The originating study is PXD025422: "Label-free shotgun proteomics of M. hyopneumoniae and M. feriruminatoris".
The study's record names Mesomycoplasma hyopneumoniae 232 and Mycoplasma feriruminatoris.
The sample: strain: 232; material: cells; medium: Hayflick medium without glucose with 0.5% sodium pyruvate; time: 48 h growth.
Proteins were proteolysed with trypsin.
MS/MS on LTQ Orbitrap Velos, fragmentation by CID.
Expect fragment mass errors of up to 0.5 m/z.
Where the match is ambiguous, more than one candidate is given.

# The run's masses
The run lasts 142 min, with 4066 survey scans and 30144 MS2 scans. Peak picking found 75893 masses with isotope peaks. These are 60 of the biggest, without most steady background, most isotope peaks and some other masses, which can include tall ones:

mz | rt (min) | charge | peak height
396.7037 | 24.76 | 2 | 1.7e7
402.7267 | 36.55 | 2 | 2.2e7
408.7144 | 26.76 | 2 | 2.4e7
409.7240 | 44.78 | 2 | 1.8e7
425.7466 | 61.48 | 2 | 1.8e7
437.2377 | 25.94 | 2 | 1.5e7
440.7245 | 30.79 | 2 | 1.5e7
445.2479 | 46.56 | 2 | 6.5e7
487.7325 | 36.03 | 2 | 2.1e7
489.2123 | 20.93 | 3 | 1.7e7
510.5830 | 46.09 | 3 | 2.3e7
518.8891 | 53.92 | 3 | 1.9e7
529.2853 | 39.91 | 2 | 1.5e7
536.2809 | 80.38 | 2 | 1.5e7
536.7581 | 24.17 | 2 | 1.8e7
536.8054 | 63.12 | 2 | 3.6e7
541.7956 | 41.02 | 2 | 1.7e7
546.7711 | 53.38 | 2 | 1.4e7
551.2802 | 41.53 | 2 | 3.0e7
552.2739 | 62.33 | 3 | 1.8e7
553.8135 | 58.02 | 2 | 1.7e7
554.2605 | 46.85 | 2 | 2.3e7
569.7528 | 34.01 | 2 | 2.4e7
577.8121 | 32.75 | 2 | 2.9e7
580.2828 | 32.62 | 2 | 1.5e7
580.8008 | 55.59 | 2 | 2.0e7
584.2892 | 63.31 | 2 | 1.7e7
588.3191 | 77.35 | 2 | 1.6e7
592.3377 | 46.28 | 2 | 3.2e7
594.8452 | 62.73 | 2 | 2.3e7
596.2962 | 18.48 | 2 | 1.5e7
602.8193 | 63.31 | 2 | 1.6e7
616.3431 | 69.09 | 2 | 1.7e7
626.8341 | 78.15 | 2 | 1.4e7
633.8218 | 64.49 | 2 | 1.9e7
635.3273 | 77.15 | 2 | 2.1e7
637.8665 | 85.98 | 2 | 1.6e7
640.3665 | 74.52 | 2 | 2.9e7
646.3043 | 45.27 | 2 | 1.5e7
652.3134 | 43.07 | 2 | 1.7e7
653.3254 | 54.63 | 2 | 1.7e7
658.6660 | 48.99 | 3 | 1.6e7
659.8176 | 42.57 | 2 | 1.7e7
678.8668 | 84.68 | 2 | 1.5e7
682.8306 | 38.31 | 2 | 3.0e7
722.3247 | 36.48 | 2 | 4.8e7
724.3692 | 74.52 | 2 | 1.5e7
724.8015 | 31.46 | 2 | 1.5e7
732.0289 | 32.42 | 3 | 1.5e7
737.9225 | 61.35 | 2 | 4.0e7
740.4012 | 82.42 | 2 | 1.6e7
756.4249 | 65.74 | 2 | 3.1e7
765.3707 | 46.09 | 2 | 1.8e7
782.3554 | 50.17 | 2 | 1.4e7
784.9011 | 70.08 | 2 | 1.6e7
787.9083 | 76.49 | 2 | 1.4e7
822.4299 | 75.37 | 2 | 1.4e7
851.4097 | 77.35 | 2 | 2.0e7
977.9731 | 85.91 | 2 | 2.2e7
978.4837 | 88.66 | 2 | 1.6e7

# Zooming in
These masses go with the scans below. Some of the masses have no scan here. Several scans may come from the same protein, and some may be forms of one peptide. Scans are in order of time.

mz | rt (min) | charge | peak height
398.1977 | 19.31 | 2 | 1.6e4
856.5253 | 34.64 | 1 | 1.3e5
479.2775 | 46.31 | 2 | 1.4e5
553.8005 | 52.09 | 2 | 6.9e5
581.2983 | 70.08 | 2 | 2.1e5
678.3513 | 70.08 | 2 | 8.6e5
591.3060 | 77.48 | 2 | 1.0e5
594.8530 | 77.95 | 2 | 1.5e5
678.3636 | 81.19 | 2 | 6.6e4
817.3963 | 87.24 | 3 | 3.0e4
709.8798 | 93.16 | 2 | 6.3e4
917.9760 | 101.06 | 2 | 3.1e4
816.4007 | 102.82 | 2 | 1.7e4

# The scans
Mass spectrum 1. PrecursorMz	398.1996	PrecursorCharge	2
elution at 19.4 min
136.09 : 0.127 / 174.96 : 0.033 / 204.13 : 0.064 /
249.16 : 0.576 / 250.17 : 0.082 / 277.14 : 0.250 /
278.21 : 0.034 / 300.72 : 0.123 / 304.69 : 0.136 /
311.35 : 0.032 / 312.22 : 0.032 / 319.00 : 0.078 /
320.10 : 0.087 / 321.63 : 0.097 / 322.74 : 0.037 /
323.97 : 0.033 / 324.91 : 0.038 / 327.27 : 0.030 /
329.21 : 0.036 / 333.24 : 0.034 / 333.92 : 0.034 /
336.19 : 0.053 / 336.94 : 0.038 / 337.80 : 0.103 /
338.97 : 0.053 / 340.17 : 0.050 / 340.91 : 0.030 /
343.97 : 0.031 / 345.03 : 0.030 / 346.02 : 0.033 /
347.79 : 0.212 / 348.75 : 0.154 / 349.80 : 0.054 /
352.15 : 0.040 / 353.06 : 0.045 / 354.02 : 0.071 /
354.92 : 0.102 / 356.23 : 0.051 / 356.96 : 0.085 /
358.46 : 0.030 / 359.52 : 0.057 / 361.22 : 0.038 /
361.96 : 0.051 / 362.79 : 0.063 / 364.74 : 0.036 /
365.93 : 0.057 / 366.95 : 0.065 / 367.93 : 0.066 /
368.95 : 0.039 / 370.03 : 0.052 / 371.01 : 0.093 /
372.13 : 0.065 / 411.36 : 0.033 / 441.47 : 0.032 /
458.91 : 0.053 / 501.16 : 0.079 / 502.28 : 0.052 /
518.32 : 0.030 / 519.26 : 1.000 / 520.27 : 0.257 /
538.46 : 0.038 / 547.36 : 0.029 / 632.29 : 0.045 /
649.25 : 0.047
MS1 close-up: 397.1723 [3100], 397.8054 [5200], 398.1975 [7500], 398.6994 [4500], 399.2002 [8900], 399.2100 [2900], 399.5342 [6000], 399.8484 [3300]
Matched peaks: -
Best match: none found

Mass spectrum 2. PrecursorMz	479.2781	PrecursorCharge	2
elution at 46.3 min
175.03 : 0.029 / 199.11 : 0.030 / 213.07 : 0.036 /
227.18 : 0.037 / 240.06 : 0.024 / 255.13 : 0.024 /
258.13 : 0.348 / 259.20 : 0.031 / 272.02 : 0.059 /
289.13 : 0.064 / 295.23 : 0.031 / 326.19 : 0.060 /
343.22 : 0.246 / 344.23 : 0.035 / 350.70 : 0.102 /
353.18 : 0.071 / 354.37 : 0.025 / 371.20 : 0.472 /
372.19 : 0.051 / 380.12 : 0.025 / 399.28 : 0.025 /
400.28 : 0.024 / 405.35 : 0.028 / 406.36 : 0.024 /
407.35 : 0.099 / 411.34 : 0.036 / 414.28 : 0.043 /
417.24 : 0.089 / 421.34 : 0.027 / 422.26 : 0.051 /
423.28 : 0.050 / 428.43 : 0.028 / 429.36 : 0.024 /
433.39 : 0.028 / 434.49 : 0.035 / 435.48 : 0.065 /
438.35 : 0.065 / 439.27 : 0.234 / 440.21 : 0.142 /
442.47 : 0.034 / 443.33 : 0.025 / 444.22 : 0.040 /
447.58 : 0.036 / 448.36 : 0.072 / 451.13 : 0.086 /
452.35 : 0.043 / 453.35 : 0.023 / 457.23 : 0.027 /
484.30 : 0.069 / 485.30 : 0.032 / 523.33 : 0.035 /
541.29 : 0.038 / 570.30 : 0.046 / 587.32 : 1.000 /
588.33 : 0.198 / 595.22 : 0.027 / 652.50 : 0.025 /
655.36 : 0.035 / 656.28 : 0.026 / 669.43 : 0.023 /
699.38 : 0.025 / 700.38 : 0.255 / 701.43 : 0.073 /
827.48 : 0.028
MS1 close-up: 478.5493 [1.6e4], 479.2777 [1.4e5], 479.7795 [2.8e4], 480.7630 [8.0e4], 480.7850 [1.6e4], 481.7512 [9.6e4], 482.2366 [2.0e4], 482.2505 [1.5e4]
Matched peaks: 175.03 y1 | 289.13 y2 | 417.24 y3 | 587.32 y5 | 700.38 y6 | 350.70 y6^2 | 407.35 y7^2 | 258.13 b3 | 371.20 b4 | 484.30 b5 | 541.29 b6 | 669.43 b7 | 457.23 y4-NH3 | 570.30 y5-NH3 | 240.06 b3-H2O | 353.18 b4-H2O | 523.33 b6-H2O | 343.22 a4 | 354.37 b4-H2O M+1 | 372.19 b4 M+1 | 588.33 y5 M+1 | 701.43 y6 M+1
Best match: SGLILGQNR
Probability: 0.99
From: DNA primase (dnaG, Q601Y9, Mesomycoplasma hyopneumoniae)

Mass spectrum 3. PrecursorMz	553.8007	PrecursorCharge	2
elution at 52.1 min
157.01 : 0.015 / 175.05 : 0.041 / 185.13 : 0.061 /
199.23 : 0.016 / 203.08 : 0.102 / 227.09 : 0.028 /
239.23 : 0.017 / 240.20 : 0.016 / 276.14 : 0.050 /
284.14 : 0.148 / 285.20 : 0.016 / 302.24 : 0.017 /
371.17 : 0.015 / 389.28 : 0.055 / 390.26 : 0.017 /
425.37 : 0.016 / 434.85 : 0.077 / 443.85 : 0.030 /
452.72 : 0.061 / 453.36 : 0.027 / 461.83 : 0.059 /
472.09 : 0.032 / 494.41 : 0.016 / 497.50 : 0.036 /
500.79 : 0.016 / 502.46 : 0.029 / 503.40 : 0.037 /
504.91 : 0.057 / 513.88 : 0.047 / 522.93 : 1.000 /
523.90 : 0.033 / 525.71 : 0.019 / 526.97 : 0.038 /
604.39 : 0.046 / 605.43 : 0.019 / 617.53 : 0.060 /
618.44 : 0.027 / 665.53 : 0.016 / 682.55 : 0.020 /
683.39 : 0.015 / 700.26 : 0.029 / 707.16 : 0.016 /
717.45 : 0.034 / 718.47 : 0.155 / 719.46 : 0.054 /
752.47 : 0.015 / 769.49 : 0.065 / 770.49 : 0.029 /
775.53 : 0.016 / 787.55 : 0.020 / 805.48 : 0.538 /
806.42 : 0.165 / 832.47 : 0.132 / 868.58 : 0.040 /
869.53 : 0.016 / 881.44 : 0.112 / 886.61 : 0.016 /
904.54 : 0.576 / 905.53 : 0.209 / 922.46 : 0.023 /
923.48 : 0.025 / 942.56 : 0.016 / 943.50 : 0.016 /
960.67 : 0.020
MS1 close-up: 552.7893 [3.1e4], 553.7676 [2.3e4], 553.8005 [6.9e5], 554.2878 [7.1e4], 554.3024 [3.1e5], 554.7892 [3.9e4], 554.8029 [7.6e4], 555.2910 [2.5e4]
Matched peaks: 276.14 y2 | 502.46 y4 | 617.53 y5 | 718.47 y6 | 805.48 y7 | 904.54 y8 | 503.40 y9^2 | 203.08 b2 | 185.13 b2-H2O | 284.14 b3-H2O | 175.05 a2 | 618.44 y5 M+1 | 719.46 y6 M+1 | 806.42 y7 M+1 | 905.53 y8 M+1
Best match: TTVSTDILEK
Probability: 0.99
From: Oligopeptide transport system permease protein (oppC, Q600F5, Mesomycoplasma hyopneumoniae)

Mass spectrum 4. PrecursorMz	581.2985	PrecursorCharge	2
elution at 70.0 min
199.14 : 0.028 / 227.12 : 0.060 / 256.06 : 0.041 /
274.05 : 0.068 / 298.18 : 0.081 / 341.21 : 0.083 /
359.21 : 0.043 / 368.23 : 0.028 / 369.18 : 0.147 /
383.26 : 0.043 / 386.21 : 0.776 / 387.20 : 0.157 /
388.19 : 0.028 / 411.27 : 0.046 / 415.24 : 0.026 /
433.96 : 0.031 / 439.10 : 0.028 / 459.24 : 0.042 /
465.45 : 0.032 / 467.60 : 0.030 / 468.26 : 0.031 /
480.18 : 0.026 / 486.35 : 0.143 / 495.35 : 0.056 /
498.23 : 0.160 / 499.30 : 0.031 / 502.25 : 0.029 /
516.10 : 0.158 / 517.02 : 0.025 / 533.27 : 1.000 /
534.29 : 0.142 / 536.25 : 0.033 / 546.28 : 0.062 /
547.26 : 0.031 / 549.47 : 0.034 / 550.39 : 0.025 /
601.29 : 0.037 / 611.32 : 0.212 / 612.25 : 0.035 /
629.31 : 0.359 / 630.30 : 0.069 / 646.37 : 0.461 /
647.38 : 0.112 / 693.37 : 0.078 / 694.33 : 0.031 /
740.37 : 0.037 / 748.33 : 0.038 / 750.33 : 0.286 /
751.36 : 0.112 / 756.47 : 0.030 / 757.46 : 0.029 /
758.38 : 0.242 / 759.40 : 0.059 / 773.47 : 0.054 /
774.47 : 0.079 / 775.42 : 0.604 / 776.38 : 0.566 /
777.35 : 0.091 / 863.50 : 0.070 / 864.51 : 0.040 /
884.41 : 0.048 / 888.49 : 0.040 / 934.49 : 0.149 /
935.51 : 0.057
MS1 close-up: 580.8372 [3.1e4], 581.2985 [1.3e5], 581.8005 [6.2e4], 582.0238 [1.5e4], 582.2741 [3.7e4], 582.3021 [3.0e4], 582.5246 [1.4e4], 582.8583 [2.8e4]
Matched peaks: 386.21 y3 | 533.27 y4 | 646.37 y5 | 775.42 y6 | 888.49 y7 | 274.05 b3 | 387.20 b4 | 516.10 b5 | 629.31 b6 | 368.23 y3-H2O | 486.35 y8-H2O^2 | 256.06 b3-H2O | 498.23 b5-H2O | 611.32 b6-H2O | 359.21 a4 | 601.29 a6 | 369.18 b4-H2O or y3-NH3 | 758.38 b7-H2O or y6-NH3 | 499.30 b5-H2O M+1 | 517.02 b5 M+1 | 534.29 y4 M+1 | 612.25 b6-H2O M+1 | 630.30 b6 M+1 | 647.38 y5 M+1
Best match: GDTIELFPNR
Probability: 0.99
From: Oligopeptide transport system permease protein (oppC, Q600F5, Mesomycoplasma hyopneumoniae)

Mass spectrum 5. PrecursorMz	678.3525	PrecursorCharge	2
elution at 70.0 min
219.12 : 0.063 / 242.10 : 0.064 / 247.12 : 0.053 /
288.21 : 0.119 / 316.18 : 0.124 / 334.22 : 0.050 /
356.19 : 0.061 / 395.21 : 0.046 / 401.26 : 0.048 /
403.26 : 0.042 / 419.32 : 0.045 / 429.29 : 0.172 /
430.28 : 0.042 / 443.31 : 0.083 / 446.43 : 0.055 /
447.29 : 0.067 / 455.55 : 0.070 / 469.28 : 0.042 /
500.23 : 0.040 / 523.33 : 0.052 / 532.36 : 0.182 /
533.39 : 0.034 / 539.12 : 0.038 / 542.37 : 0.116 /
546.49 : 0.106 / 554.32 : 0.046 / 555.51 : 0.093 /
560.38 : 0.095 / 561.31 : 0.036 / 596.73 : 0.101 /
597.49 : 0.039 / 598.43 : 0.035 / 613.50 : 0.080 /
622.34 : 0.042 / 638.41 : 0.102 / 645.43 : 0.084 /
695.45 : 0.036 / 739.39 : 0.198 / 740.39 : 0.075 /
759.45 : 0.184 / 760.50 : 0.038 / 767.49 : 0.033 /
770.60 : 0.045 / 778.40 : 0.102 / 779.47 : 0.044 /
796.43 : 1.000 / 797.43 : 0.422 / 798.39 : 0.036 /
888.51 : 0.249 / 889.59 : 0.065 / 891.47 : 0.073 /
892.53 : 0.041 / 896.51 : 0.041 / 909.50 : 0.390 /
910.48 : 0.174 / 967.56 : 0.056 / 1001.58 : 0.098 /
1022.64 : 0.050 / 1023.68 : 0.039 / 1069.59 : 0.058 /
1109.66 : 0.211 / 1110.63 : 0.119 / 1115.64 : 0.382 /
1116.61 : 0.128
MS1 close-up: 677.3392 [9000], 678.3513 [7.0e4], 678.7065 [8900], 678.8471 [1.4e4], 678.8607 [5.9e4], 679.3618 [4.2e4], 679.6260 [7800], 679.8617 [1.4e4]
Matched peaks: 395.21 y3 | 523.33 y4 | 638.41 y5 | 739.39 y6 | 796.43 y7 | 909.50 y8 | 1022.64 y9 | 1109.66 y10 | 555.51 y10^2 | 247.12 b2 | 334.22 b3 | 447.29 b4 | 560.38 b5 | 778.40 y7-H2O | 891.47 y8-H2O | 546.49 y10-H2O^2 | 316.18 b3-H2O | 429.29 b4-H2O | 542.37 b5-H2O | 219.12 a2 | 419.32 a4 | 532.36 a5 | 561.31 b5 M+1 | 740.39 y6 M+1 | 797.43 y7 M+1 | 910.48 y8 M+1 | 1023.68 y9 M+1 | 1110.63 y10 M+1
Best match: FVSIIGTDQYGR
Probability: 0.99
From: Oligopeptide transport system permease protein (oppC, Q600F5, Mesomycoplasma hyopneumoniae)

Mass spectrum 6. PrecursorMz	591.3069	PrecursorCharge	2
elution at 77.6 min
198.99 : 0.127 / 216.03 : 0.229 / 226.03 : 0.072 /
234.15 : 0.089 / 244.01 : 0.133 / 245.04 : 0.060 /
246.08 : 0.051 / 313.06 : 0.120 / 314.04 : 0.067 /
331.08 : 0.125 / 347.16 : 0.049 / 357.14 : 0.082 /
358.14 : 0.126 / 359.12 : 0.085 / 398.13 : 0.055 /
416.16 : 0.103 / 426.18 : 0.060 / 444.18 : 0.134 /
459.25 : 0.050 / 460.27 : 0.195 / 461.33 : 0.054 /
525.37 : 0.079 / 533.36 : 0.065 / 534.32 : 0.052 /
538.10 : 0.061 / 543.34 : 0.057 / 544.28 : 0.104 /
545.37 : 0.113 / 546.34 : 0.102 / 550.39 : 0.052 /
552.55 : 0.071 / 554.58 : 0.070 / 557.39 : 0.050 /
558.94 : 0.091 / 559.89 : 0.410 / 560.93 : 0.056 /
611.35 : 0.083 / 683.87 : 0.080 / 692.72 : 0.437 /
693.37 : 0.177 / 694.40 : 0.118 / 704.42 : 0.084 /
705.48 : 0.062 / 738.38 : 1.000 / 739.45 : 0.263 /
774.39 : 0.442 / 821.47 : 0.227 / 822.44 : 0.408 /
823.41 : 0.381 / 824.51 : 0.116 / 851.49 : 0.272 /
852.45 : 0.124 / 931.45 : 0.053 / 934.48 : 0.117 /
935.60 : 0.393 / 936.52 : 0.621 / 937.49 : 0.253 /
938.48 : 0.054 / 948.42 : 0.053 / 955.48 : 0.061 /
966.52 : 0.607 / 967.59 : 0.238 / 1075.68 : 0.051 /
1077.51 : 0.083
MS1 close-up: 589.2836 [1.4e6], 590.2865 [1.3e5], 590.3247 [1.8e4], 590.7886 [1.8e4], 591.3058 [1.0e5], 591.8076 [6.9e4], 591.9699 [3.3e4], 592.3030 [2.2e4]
Matched peaks: 234.15 y2 | 347.16 y3 | 460.27 y4 | 738.38 y6 | 851.49 y7 | 966.52 y8 | 216.03 b2 | 331.08 b3 | 444.18 b4 | 948.42 b8 | 557.39 y5-H2O | 198.99 b2-NH3 | 313.06 b3-H2O | 931.45 b8-NH3 | 416.16 a4 | 461.33 y4 M+1 | 739.45 y6 M+1 | 852.45 y7 M+1 | 967.59 y8 M+1
Best match: NTDIYDLISK
Probability: 0.98
From: DNA primase (dnaG, Q601Y9, Mesomycoplasma hyopneumoniae)

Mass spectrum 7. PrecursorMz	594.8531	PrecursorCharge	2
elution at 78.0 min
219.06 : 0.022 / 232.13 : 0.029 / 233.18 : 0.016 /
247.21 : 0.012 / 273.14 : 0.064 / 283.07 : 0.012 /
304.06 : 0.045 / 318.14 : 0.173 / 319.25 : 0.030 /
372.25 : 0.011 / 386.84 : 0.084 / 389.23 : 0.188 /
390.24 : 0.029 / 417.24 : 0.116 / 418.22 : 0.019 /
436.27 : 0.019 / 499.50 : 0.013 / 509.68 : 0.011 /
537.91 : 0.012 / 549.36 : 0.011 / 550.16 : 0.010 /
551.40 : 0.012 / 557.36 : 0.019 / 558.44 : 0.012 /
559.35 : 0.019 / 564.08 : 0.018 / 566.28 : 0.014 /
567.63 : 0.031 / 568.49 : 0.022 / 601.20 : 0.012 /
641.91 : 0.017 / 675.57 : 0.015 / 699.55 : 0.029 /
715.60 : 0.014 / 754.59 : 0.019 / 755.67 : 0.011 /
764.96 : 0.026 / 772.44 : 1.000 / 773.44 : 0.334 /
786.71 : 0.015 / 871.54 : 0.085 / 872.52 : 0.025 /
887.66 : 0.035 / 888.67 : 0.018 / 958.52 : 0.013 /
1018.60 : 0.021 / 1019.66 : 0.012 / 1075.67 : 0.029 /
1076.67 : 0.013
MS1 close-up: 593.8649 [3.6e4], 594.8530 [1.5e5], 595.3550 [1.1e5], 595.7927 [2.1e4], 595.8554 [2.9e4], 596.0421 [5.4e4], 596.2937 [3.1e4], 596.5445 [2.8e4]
Matched peaks: 772.44 y7 | 386.84 y7^2 | 871.54 y8 | 1018.60 y9 | 1075.67 y10 | 318.14 b3 | 417.24 b4 | 389.23 a4 | 418.22 b4 M+1 | 773.44 y7 M+1 | 872.52 y8 M+1 | 1019.66 y9 M+1 | 1076.67 y10 M+1
Best match: IGFVPTNSILK
Probability: 0.90
From: DNA primase (dnaG, Q601Y9, Mesomycoplasma hyopneumoniae)

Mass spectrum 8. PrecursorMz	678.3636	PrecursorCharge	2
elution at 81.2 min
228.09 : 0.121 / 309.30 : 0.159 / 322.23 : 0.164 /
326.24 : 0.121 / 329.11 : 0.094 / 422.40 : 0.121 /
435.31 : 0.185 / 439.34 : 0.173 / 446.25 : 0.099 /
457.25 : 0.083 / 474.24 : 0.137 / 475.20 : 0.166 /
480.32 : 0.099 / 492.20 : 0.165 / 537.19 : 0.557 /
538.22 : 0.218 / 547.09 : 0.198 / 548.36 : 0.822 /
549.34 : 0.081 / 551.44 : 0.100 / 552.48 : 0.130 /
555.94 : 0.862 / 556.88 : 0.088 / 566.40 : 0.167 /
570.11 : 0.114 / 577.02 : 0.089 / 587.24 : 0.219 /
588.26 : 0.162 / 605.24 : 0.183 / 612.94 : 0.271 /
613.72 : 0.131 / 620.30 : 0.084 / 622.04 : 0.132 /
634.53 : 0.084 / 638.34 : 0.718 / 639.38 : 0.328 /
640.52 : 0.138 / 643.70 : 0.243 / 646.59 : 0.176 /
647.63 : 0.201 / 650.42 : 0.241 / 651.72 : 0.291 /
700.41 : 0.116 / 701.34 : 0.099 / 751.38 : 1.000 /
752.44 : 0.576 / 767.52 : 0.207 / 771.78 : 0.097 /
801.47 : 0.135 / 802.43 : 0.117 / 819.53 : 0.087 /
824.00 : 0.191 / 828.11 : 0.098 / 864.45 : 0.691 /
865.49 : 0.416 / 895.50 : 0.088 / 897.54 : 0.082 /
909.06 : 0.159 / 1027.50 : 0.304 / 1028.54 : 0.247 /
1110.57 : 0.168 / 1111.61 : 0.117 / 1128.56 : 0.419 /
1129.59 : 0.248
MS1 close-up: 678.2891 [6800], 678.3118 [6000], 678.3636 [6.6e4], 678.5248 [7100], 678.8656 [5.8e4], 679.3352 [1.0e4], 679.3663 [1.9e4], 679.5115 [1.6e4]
Matched peaks: 480.32 y4 | 537.19 y5 | 638.34 y6 | 751.38 y7 | 864.45 y8 | 1027.50 y9 | 1128.56 y10 | 622.04 y11^2 | 228.09 b2 | 329.11 b3 | 492.20 b4 | 605.24 b5 | 819.53 b7 | 620.30 y6-H2O | 1110.57 y10-H2O | 555.94 y10-H2O^2 | 474.24 b4-H2O | 475.20 b4-NH3 | 587.24 b5-H2O | 700.41 b6-H2O | 801.47 b7-H2O | 538.22 y5 M+1 | 639.38 y6 M+1 | 752.44 y7 M+1 | 865.49 y8 M+1 | 1028.54 y9 M+1 | 1111.61 y10-H2O M+1 | 1129.59 y10 M+1
Best match: INTYILTGFEGK
Probability: 0.99
From: DNA primase (dnaG, Q601Y9, Mesomycoplasma hyopneumoniae)

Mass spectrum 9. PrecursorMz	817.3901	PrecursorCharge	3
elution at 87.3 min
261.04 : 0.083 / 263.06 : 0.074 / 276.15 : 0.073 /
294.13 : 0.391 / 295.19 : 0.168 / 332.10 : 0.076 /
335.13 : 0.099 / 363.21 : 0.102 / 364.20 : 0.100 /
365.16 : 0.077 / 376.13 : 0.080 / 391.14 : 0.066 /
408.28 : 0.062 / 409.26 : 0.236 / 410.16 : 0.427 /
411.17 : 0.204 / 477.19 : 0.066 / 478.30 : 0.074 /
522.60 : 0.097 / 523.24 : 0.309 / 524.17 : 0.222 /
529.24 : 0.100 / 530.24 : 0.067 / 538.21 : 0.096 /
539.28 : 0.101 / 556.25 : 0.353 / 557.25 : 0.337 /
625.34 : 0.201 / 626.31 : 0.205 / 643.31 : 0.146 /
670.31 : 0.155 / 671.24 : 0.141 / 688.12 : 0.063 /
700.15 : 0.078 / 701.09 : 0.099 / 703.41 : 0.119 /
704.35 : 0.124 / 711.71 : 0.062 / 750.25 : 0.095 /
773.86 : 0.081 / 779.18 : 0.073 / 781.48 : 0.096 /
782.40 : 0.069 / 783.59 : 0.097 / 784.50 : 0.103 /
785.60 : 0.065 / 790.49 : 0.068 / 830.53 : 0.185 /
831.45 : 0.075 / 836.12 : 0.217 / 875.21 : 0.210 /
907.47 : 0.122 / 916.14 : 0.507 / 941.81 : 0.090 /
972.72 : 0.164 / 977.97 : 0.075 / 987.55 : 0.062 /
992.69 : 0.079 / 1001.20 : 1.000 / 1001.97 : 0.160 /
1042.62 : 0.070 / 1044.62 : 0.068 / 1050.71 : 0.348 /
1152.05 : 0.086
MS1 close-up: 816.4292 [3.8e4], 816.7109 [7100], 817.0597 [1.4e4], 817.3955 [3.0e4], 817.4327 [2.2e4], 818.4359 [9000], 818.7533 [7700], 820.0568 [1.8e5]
Matched peaks: 830.53 y8 | 523.24 y10^2 | 836.12 y15^2 | 916.14 y16^2 | 972.72 y17^2 | 1001.20 y18^2 | 1050.71 y19^2 | 1152.05 b21^2 | 332.10 b3-H2O | 478.30 a5 | 831.45 y8 M+1
Best match: DSFVGLC[+57.0215]PFHEDTNPSLSVSLK via the M+1 peak
Probability: 0.50
Runners-up: DSFVGLC[+57.0215]PFHEDTN[+0.9840]PSLSVSLK (prob. 0.40)
Either deamidation, or the instrument picked a heavier isotope.
From: DNA primase (dnaG, Q601Y9, Mesomycoplasma hyopneumoniae)

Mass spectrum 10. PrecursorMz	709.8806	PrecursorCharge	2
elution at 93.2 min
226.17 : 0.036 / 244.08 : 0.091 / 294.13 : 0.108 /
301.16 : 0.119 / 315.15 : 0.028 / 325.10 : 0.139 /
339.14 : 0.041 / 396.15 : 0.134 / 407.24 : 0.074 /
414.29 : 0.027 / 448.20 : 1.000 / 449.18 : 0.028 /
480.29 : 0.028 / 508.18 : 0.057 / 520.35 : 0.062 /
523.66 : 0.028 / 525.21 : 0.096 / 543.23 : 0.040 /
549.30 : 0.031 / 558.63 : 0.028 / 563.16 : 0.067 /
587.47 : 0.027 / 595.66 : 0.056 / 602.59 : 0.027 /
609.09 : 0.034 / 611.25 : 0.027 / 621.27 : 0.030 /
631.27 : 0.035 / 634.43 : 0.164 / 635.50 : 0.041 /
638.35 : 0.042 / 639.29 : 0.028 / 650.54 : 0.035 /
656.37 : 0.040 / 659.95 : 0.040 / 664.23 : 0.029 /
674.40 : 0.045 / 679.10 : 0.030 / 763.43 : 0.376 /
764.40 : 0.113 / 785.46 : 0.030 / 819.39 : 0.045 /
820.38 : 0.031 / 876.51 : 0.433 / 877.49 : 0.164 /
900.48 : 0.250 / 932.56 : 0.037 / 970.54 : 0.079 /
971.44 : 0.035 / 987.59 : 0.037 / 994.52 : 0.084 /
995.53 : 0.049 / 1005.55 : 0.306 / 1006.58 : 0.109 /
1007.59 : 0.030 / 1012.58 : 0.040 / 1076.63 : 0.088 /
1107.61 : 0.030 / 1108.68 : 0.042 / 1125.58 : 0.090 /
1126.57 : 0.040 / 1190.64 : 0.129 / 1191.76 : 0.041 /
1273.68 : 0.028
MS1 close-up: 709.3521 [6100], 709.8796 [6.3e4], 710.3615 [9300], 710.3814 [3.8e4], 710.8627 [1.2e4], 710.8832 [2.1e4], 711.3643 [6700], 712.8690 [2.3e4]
Matched peaks: 294.13 y2 | 407.24 y3 | 520.35 y4 | 634.43 y5 | 763.43 y6 | 876.51 y7 | 1005.55 y8 | 1076.63 y9 | 1190.64 y10 | 414.29 b4 | 543.23 b5 | 656.37 b6 | 785.46 b7 | 1012.58 b9 | 1125.58 b10 | 987.59 y8-H2O | 325.10 b3-H2O | 396.15 b4-H2O | 525.21 b5-H2O | 638.35 b6-H2O | 994.52 b9-H2O | 1107.61 b10-H2O | 315.15 a3 | 635.50 y5 M+1 | 764.40 y6 M+1 | 877.49 y7 M+1 | 1006.58 y8 M+1 | 1126.57 b10 M+1 | 1191.76 y10 M+1
Best match: EVNAELENLIFK
Probability: 0.99
From: DNA primase (dnaG, Q601Y9, Mesomycoplasma hyopneumoniae)

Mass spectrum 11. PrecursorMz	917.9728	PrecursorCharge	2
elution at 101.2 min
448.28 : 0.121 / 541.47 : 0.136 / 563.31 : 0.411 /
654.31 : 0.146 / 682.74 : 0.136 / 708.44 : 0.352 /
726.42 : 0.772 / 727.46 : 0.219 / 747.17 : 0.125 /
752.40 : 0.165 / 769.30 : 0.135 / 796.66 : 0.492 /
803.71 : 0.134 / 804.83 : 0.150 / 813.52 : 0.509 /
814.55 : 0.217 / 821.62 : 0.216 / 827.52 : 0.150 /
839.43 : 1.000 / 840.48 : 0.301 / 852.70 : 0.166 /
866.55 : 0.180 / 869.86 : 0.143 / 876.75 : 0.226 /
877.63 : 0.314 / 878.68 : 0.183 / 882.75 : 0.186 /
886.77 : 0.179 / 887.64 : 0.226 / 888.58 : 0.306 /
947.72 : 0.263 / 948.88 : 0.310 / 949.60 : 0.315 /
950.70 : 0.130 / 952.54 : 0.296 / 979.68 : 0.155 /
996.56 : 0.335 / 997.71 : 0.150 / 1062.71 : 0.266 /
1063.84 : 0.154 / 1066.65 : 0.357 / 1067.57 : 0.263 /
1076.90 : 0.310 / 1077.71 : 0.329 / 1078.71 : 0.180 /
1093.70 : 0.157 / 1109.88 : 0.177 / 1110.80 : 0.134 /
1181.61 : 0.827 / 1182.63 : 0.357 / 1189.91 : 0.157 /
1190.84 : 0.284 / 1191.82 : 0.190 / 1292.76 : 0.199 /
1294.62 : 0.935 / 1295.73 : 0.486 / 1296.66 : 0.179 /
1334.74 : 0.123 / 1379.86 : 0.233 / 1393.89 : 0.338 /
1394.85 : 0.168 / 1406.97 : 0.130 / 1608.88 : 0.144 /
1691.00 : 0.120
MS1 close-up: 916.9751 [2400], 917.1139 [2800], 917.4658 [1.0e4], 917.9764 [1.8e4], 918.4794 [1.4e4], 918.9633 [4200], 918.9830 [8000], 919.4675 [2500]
Matched peaks: 448.28 y4 | 563.31 y5 | 726.42 y6 | 839.43 y7 | 952.54 y8 | 1066.65 y9 | 1181.61 y10 | 1294.62 y11 | 1393.89 y12 | 1608.88 y14 | 541.47 b5 | 654.31 b6 | 769.30 b7 | 996.56 b9 | 1109.88 b10 | 752.40 b7-NH3 | 866.55 b8-NH3 | 979.68 b9-NH3 | 727.46 y6 M+1 | 840.48 y7 M+1 | 997.71 b9 M+1 | 1067.57 y9 M+1 | 1110.80 b10 M+1 | 1182.63 y10 M+1 | 1295.73 y11 M+1 | 1394.85 y12 M+1
Best match: ILSQVLDNILYDDGEK
Probability: 0.99
From: DNA primase (dnaG, Q601Y9, Mesomycoplasma hyopneumoniae)

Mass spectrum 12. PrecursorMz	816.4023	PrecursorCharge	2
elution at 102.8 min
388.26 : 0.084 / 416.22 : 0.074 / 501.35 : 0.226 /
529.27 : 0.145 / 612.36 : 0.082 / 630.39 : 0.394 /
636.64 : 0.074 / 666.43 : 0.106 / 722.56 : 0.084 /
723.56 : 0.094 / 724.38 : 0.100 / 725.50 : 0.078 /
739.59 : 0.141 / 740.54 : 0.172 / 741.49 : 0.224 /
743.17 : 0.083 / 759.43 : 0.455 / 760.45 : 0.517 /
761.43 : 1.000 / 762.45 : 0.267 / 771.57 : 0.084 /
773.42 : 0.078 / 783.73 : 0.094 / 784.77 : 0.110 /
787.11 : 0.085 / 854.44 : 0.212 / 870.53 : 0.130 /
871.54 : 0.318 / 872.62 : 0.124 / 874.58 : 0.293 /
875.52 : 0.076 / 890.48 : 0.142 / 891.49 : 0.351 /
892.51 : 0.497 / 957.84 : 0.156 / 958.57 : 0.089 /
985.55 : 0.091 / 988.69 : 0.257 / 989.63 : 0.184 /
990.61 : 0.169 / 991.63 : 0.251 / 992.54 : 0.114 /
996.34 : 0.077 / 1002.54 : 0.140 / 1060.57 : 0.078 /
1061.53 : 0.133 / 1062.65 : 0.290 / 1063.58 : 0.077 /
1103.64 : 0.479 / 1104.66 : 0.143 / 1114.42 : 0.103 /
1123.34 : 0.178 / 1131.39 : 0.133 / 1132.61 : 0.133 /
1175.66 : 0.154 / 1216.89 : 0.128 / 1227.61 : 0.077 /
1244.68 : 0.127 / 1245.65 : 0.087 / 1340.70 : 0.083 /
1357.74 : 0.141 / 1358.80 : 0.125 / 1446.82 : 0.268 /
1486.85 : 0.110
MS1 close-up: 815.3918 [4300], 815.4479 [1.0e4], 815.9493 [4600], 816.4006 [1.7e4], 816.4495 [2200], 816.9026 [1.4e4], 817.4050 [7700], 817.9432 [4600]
Matched peaks: 388.26 y3 | 501.35 y4 | 630.39 y5 | 761.43 y6 | 874.58 y7 | 988.69 y8 | 1103.64 y9 | 666.43 y11^2 | 1446.82 y12 | 759.43 y13^2 | 416.22 b4 | 529.27 b5 | 871.54 b8 | 1002.54 b9 | 1131.39 b10 | 1244.68 b11 | 1357.74 b12 | 854.44 b8-NH3 | 1114.42 b10-NH3 | 1227.61 b11-NH3 | 1340.70 b12-NH3 | 762.45 y6 M+1 | 872.62 b8 M+1 | 875.52 y7 M+1 | 989.63 y8 M+1 | 1104.66 y9 M+1 | 1245.65 b11 M+1 | 1358.80 b12 M+1
Best match: NADDLDNLMELIQK
Probability: 0.99
From: DNA primase (dnaG, Q601Y9, Mesomycoplasma hyopneumoniae)

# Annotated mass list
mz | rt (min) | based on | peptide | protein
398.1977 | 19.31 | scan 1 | unassigned | -
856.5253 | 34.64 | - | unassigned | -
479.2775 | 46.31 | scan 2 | SGLILGQNR | dnaG
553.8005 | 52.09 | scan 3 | TTVSTDILEK | oppC
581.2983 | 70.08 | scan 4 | GDTIELFPNR | oppC
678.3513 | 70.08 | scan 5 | FVSIIGTDQYGR | oppC
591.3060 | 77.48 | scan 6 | NTDIYDLISK | dnaG
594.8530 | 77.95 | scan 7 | IGFVPTNSILK | dnaG
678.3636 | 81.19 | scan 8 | INTYILTGFEGK | dnaG
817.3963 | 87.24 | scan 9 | DSFVGLC[+57.0215]PFHEDTNPSLSVSLK via the M+1 peak (uncertain) | dnaG
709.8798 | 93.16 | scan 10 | EVNAELENLIFK | dnaG
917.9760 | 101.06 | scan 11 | ILSQVLDNILYDDGEK | dnaG
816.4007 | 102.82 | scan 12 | NADDLDNLMELIQK | dnaG

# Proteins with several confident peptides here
- Scans 2, 6, 7, 8, 9, 10, 11 and 12: 8 peptides of DNA primase (dnaG, Q601Y9, Mesomycoplasma hyopneumoniae). These scans cover residues 13-22, 32-53, 169-179, 326-346, 480-495, 538-549 and 567-580 of its 614 residues.
- Scans 3, 4 and 5: 3 peptides of Oligopeptide transport system permease protein (oppC, Q600F5, Mesomycoplasma hyopneumoniae). These scans cover residues 104-113, 128-137 and 157-168 of its 385 residues.